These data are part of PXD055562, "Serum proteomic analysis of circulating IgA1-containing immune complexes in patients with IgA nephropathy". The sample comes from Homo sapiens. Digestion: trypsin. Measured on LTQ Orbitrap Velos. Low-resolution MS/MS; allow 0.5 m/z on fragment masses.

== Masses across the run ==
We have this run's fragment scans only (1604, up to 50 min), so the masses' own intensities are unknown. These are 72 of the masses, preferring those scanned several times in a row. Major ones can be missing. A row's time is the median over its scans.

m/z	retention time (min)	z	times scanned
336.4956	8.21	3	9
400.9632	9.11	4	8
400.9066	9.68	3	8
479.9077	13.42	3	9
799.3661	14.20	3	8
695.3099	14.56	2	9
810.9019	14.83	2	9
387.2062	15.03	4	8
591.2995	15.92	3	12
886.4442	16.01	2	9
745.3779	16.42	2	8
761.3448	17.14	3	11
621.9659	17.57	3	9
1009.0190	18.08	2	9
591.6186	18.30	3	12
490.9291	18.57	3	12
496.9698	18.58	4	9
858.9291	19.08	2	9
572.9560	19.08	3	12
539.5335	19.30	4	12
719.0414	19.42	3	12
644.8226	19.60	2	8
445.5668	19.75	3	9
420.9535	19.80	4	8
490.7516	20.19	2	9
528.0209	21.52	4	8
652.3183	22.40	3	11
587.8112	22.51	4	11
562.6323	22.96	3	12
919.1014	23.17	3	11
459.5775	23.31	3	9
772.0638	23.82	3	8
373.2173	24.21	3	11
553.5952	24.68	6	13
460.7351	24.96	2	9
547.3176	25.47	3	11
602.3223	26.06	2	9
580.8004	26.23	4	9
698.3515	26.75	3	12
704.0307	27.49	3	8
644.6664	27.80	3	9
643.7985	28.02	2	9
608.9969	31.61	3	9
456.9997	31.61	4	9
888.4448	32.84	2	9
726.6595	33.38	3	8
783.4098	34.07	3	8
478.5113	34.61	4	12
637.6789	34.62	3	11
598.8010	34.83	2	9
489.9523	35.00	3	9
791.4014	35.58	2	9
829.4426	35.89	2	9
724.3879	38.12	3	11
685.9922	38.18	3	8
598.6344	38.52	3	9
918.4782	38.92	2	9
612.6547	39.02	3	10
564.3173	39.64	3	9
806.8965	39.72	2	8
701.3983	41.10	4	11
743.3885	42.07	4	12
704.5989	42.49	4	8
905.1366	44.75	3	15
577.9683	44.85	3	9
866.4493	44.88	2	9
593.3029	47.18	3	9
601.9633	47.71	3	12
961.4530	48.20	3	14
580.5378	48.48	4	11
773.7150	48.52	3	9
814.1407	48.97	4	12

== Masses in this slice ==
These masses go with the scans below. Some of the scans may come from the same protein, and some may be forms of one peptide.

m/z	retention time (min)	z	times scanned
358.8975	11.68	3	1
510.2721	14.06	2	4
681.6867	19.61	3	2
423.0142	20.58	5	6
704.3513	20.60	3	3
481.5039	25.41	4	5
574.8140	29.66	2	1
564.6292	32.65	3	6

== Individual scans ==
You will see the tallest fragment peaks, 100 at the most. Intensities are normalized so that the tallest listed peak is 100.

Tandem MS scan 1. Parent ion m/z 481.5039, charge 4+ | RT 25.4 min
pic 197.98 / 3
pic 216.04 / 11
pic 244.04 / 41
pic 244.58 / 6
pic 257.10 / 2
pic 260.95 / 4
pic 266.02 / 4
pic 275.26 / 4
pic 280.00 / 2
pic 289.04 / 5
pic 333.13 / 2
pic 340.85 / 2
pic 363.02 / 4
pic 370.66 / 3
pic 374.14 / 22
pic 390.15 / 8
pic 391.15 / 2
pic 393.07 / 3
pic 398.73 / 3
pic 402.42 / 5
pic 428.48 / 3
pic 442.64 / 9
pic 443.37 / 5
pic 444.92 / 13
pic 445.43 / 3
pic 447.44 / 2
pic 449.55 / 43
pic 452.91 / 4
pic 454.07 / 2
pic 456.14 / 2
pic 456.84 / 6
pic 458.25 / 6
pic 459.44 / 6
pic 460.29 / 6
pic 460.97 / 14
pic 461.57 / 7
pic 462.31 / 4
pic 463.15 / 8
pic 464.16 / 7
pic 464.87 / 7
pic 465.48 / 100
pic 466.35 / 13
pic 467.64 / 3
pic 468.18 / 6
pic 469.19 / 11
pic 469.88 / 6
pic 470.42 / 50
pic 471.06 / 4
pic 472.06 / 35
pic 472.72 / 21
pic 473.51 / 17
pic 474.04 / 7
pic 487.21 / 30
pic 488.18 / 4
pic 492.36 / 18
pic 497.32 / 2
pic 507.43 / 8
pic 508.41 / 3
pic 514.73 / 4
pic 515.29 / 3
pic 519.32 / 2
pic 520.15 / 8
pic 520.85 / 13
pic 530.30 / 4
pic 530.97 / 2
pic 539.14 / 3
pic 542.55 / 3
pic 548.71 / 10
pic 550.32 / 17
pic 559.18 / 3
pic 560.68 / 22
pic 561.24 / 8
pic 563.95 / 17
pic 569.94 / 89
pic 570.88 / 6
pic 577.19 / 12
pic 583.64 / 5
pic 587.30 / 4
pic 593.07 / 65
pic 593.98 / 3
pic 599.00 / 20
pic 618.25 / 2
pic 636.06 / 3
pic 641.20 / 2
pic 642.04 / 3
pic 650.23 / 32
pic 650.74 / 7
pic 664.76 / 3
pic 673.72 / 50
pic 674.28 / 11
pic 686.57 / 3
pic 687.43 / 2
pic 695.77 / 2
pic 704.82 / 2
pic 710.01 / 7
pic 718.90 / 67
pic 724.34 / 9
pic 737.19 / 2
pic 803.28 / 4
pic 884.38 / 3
Assigned peaks: 216.04 = b2+; 244.04 = y4++; 333.13 = y2+; 363.02 = b3+; 390.15 = y3+; 391.15 = y3+ isotope; 442.64 = y7++; 449.55 = y11+++; 469.19 = y4-H2O+; 487.21 = y4+; 488.18 = y4+ isotope; 492.36 = y8++; 560.68 = y9++; 569.94 = y14+++; 577.19 = b5+; 593.07 = b15+++; 650.23 = b11++; 673.72 = y11++; 674.28 = b6+; 718.90 = b12++; 724.34 = y12++; 803.28 = b7+; 884.38 = y7+
Best match: SKM(ox)LTPEHVFIHPGWK
Confidence: 99%

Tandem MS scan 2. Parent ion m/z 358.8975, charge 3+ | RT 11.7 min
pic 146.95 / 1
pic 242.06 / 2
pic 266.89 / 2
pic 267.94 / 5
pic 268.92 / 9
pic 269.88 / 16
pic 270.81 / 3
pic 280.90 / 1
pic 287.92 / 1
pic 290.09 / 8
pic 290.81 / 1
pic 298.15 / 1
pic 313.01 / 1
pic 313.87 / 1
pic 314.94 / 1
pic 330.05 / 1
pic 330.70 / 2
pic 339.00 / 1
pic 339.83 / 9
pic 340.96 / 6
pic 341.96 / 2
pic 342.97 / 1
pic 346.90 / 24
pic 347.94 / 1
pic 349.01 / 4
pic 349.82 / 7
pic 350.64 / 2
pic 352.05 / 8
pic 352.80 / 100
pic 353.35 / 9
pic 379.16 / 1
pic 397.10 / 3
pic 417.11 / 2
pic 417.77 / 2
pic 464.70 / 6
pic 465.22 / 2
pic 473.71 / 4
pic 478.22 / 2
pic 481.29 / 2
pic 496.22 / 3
Assigned peaks: 290.09 = b5++; 339.83 = b6++ or y6-H2O++; 352.80 = prec-H2O+++; 397.10 = y3+; 417.11 = y7++; 464.70 = b8++; 496.22 = y4+
Best match: LKHSLVLHK
Confidence: 98%

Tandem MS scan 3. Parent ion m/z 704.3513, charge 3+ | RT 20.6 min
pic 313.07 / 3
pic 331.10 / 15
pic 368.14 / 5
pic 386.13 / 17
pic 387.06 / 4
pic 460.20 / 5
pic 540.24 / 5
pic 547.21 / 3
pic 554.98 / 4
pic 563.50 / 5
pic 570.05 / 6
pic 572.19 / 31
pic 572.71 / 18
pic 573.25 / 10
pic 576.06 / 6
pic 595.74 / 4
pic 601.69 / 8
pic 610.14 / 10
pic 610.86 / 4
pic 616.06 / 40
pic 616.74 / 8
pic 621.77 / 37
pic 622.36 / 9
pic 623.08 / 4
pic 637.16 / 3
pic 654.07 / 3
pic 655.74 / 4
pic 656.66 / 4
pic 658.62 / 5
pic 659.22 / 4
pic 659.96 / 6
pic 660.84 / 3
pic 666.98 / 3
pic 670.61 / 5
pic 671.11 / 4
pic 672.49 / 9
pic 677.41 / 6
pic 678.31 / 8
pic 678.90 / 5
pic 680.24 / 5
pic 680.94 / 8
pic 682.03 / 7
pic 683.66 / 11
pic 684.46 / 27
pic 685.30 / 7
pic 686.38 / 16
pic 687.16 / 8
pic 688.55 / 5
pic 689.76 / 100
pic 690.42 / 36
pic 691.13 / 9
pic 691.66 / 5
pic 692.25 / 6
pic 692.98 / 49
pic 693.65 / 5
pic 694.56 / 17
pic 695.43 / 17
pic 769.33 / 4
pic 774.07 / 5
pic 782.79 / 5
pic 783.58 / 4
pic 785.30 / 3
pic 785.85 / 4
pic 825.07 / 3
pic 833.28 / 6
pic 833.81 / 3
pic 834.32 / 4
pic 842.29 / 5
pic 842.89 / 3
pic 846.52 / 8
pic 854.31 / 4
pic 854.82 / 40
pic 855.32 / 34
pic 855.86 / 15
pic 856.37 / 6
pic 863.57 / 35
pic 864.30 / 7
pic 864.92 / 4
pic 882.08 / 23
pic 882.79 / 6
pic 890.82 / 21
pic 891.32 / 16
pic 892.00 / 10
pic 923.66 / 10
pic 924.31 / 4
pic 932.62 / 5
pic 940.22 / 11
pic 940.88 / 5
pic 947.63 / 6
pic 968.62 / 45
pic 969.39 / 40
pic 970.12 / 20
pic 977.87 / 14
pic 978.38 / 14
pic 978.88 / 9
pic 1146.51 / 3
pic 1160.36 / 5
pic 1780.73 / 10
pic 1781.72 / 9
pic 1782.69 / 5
Assigned peaks: 331.10 = y2+; 386.13 = b3+; 387.06 = b3+ isotope; 460.20 = y3+; 547.21 = y4+; 572.19 = y9++; 621.77 = y15+++; 677.41 = y5-NH3+; 694.56 = y5+; 863.57 = y14++; 882.08 = b15-H2O++; 890.82 = b15++; 968.62 = b8+; 1780.73 = b15+; 1781.72 = b15+ isotope
Best match: TFHPLRSEAYNTFSERR
Confidence: 99%

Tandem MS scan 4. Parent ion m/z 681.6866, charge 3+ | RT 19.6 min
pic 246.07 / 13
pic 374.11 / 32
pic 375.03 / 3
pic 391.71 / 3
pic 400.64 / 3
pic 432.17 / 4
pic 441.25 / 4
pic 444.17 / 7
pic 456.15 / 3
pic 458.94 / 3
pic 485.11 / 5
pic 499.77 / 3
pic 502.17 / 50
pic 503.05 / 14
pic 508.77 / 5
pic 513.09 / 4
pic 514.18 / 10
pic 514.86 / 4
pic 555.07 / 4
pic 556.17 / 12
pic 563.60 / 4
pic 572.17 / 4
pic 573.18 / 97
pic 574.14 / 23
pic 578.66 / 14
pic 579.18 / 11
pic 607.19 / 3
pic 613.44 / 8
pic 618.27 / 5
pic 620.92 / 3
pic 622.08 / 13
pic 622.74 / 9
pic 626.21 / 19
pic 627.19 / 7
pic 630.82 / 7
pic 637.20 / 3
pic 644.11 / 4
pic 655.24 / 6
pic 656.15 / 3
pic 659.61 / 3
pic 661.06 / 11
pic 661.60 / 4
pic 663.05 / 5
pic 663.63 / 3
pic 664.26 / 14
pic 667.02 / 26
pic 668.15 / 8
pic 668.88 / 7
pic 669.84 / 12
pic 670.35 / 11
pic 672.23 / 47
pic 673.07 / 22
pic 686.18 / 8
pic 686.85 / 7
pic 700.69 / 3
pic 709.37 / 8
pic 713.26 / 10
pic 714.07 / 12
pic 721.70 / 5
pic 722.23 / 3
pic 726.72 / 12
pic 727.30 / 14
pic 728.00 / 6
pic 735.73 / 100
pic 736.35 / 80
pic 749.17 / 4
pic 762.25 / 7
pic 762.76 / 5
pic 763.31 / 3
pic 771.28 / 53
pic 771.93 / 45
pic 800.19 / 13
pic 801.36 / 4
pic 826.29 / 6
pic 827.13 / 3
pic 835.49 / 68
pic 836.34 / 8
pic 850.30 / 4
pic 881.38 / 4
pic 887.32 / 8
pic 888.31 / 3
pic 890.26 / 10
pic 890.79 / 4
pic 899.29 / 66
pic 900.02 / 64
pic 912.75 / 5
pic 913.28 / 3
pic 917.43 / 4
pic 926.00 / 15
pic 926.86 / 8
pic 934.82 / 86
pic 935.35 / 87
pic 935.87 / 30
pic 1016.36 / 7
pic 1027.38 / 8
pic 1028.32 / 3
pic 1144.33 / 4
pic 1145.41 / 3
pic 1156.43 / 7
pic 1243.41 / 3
Assigned peaks: 502.17 = y4+; 503.05 = y4+ isotope; 556.17 = y5-NH3+; 572.17 = y10++; 573.18 = y5+; 574.14 = y5+ isotope; 622.08 = b11++; 664.26 = y12-H2O++; 726.72 = b13-H2O++; 735.73 = b13++; 771.28 = b14++; 800.19 = y7+; 801.36 = y7+ isotope; 881.38 = y8-H2O+; 899.29 = y8+; 1144.33 = b10+; 1145.41 = b10+ isotope; 1243.41 = b11+
Best match: VQQKDVSDEDVARAINQK
Confidence: 65%

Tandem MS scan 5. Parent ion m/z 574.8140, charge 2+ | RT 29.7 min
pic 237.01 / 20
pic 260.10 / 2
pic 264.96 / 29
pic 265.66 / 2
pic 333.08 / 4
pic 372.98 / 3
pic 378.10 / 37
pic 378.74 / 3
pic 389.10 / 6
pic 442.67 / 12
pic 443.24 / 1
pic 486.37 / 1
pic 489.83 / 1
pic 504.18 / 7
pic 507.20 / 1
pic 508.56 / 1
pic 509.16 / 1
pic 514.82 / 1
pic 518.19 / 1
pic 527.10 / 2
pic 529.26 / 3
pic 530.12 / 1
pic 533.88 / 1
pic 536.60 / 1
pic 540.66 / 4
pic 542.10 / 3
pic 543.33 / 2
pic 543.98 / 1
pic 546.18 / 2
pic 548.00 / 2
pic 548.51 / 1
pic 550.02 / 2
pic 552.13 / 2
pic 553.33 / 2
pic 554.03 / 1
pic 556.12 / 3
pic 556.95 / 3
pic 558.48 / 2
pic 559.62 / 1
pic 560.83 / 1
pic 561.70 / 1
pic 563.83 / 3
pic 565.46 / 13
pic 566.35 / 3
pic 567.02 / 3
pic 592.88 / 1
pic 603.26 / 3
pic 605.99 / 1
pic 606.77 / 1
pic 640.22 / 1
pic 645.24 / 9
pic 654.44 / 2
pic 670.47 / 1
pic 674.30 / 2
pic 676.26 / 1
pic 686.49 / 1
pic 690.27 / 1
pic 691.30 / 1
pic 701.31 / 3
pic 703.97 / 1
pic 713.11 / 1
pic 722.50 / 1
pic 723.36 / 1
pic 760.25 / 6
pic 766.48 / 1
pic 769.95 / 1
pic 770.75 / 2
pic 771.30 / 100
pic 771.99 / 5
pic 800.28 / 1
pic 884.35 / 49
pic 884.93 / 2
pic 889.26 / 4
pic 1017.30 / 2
Assigned peaks: 378.10 = b3+; 389.10 = y3+; 542.10 = y5-NH3+; 565.46 = prec-H2O++; 760.25 = b7+; 771.30 = y7+; 889.26 = b8+
Best match: DFDVLVAELK
Confidence: 65%

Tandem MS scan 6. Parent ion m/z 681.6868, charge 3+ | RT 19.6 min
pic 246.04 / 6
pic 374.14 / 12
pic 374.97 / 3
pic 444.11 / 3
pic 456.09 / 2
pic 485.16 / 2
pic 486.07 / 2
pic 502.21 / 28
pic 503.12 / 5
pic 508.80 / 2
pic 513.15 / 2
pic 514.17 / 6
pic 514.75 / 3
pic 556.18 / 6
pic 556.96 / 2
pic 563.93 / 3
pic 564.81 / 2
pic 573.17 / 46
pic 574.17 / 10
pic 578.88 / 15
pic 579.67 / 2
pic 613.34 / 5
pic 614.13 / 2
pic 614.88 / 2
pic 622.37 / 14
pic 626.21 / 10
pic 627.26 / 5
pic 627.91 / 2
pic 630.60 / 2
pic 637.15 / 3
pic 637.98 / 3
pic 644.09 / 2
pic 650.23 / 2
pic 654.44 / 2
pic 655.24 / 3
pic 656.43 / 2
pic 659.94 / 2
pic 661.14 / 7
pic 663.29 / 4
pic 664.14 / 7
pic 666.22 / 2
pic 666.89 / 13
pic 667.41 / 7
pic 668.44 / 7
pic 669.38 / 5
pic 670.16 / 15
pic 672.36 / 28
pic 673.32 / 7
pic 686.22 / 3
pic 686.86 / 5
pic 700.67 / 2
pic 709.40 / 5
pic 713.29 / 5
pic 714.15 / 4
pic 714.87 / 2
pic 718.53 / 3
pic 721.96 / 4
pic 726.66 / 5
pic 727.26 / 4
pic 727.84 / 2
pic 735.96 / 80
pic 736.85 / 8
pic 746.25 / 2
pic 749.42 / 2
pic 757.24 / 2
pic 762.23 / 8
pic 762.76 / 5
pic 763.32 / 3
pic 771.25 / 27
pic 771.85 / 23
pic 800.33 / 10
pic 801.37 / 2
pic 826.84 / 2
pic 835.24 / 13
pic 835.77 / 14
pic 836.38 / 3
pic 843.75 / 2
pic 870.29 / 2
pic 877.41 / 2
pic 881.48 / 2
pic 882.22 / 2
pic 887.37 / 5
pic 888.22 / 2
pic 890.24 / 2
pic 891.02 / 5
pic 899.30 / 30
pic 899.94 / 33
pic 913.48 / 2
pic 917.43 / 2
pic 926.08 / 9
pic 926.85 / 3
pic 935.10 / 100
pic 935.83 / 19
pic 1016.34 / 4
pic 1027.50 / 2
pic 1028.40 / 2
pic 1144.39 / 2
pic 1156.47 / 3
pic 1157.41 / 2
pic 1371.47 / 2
Assigned peaks: 502.21 = y4+; 503.12 = y4+ isotope; 556.18 = y5-NH3+; 573.17 = y5+; 574.17 = y5+ isotope; 622.37 = b11++; 670.16 = a6+; 735.96 = b13++; 771.25 = b14++ or y14-H2O++; 800.33 = y7+; 801.37 = y7+ isotope; 835.24 = y15-H2O++; 899.30 = y8+; 1144.39 = b10+
Best match: VQQKDVSDEDVARAINQK
Confidence: 80%

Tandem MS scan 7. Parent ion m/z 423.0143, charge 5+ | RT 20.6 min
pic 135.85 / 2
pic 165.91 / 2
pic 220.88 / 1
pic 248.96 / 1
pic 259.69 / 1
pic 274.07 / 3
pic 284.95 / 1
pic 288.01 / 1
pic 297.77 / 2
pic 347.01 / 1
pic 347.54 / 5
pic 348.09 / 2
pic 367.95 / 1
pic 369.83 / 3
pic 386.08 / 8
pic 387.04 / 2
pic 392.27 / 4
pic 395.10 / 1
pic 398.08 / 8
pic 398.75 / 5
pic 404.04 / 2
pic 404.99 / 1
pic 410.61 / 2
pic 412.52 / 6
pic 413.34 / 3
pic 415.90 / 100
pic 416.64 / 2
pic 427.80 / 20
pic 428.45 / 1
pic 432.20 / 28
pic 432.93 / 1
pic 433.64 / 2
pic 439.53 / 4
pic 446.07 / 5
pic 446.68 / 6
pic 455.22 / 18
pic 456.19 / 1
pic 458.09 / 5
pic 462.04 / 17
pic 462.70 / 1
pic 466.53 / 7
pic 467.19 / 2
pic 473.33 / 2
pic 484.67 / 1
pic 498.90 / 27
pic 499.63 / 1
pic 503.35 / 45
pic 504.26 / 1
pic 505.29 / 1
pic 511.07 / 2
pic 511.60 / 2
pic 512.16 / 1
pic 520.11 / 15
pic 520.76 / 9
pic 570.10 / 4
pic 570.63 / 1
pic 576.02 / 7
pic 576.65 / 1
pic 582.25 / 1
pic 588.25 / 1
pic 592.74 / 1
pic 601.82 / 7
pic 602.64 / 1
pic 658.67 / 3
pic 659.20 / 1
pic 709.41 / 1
Assigned peaks: 386.08 = b3+; 387.04 = b3+ isotope; 455.22 = y7++ or a4+; 520.11 = b9++; 601.82 = b10++
Best match: TFHPLRSEAYNTFSERR
Confidence: 99%

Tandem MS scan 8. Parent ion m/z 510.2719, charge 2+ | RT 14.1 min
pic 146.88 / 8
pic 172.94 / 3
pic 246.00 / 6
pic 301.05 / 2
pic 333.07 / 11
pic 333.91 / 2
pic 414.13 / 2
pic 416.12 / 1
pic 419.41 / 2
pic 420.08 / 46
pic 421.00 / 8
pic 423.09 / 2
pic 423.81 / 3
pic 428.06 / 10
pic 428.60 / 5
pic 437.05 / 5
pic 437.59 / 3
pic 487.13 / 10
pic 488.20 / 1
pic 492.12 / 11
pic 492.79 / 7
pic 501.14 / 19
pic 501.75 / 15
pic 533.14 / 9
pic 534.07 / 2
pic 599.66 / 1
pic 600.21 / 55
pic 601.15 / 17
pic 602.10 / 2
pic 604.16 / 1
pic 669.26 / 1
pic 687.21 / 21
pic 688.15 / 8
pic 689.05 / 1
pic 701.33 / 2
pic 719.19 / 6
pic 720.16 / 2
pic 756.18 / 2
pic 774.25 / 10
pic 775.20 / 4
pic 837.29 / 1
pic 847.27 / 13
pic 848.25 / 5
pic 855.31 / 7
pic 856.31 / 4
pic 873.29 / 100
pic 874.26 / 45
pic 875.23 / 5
Assigned peaks: 146.88 = y1+; 172.94 = b2+; 246.00 = y2+; 301.05 = b3+; 333.07 = y3+; 420.08 = y4+; 421.00 = y4+ isotope; 428.06 = b9-H2O++; 437.05 = b9++; 487.13 = b5+; 488.20 = b5+ isotope; 501.14 = prec-H2O++; 533.14 = y5+; 534.07 = y5+ isotope; 600.21 = b6+; 601.15 = b6+ isotope; 669.26 = b7-H2O+; 687.21 = b7+; 688.15 = b7+ isotope; 719.19 = y7+; 720.16 = y7+ isotope; 774.25 = b8+; 775.20 = b8+ isotope; 847.27 = y8+; 848.25 = y8+ isotope; 855.31 = b9-H2O+; 873.29 = b9+; 874.26 = b9+ isotope
Best match: TAKDALSSVQ
Confidence: 99%

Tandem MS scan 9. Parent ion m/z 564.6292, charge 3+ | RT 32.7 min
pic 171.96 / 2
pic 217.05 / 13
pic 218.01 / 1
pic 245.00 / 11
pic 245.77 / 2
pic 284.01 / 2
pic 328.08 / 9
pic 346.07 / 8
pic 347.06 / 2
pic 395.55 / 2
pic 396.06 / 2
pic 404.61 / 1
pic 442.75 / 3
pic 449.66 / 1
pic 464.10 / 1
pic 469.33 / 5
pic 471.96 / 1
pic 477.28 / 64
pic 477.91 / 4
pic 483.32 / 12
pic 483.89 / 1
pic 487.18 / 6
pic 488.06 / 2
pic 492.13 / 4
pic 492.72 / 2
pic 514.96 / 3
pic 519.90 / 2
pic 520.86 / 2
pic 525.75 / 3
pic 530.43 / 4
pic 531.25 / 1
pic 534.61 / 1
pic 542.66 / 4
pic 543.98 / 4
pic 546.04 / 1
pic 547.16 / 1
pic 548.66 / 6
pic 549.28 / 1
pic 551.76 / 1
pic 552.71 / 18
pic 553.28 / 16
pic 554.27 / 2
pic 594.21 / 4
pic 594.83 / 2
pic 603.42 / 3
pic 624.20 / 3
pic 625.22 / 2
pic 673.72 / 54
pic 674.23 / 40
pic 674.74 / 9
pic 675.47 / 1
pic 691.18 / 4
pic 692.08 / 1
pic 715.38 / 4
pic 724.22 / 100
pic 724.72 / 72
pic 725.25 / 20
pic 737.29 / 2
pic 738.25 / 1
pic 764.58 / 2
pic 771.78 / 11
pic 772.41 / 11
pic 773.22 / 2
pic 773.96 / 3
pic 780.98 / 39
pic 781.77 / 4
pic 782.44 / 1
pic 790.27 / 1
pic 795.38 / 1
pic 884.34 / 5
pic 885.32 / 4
Compared with scan 1, this peptide measures about 231.12 Da lighter. Recurring here: scan 1's y4+, y7+, y7++, y8++, y11++ and y12++. Shifted by that mass, divided by the ion's charge: scan 1's b5+ to 346.07 (b3+ here), b12++ to 603.42 (b10++ here).
Assigned peaks: 217.05 = a2+; 245.00 = b2+; 328.08 = b3-H2O+; 346.07 = b3+; 442.75 = y7++; 483.32 = y12+++ or y8-H2O++; 487.18 = y4+; 488.06 = y4+ isotope; 492.13 = y8++; 603.42 = b10++; 624.20 = y5+; 673.72 = y11++; 691.18 = b6-H2O+; 692.08 = b6-H2O+ isotope; 724.22 = y12++; 737.29 = y6+; 738.25 = y6+ isotope; 771.78 = y13-H2O++; 780.98 = y13++; 884.34 = y7+; 885.32 = y7+ isotope
Best match: MLTPEHVFIHPGWK
Confidence: 99%

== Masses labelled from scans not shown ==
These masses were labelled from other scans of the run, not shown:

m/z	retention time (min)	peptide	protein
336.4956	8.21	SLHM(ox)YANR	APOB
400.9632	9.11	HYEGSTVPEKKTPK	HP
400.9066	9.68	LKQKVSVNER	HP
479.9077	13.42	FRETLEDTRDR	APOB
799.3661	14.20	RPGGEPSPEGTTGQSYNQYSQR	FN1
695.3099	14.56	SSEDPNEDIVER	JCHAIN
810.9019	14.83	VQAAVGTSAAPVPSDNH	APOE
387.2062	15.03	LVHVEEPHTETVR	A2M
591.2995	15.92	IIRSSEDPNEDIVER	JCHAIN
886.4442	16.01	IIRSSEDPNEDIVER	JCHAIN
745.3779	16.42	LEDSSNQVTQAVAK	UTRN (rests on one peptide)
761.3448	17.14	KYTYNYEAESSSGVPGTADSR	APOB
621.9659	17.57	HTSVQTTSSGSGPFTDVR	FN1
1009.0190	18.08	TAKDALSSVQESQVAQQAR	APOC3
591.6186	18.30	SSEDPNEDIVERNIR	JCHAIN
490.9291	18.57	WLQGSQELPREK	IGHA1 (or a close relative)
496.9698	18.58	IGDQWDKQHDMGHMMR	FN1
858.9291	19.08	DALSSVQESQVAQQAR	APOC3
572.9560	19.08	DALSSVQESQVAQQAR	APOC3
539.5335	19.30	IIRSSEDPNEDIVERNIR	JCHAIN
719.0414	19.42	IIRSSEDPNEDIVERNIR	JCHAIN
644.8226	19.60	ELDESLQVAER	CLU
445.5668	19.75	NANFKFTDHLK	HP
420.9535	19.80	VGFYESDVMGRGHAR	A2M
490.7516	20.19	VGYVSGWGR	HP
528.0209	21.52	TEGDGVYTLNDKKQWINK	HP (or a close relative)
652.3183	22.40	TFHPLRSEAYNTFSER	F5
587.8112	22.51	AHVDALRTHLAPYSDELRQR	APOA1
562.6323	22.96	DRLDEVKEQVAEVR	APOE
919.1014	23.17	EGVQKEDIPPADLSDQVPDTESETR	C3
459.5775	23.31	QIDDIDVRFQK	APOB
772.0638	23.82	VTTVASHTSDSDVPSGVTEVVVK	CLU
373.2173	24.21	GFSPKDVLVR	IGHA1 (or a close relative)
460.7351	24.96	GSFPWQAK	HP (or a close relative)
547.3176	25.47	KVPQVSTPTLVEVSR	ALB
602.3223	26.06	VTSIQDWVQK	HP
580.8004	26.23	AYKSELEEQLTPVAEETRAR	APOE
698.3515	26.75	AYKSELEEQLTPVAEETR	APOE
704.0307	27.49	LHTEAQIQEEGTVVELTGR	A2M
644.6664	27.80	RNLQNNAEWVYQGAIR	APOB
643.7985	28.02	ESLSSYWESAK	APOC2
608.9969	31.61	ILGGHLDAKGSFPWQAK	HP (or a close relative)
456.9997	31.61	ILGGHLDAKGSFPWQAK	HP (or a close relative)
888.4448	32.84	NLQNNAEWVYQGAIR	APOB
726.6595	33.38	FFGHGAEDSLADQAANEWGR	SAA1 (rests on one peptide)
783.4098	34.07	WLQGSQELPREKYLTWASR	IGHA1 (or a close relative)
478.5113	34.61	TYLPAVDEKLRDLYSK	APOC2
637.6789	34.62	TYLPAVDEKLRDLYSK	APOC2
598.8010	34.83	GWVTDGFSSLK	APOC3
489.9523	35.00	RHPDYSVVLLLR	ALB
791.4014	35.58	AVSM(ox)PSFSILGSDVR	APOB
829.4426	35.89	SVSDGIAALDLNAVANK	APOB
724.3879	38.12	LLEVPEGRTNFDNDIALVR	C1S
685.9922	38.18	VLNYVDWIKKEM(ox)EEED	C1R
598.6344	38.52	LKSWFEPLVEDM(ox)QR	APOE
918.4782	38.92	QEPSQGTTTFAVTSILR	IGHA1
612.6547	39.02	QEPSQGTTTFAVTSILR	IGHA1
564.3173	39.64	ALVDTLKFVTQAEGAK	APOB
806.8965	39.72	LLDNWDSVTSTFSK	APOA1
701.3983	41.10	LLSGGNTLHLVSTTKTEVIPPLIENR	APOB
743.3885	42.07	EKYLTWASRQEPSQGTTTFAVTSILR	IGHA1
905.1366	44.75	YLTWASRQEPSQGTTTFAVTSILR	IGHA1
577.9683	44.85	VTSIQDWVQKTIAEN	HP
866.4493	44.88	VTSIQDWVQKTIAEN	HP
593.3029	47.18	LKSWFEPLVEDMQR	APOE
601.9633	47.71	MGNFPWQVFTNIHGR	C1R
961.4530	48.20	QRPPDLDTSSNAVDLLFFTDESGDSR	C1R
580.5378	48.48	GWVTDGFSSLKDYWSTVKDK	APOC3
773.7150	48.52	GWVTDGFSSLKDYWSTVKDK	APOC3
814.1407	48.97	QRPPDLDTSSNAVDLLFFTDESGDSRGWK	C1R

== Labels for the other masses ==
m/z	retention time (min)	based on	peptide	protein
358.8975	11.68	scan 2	LKHSLVLHK	F5
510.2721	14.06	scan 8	TAKDALSSVQ	APOC3
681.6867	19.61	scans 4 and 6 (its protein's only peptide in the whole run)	VQQKDVSDEDVARAINQK (uncertain)	VPS16, if the peptide is right (rests on one peptide)
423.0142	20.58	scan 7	TFHPLRSEAYNTFSERR	F5
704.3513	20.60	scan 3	TFHPLRSEAYNTFSERR	F5
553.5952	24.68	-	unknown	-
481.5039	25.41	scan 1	SKM(ox)LTPEHVFIHPGWK	C1S
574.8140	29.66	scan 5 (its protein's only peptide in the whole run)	DFDVLVAELK (uncertain)	ATXN7L2, if the peptide is right (rests on one peptide)
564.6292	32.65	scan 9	MLTPEHVFIHPGWK	C1S
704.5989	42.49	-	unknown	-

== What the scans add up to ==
- Scans 1 and 9: 2 peptides of Complement C1s subcomponent (C1S, P09871). These scans cover residues 500-515 of its 688 residues.
- Scans 2, 3 and 7: 2 peptides of Coagulation factor V (F5, P12259). These scans cover residues 1047-1072 of its 2224 residues.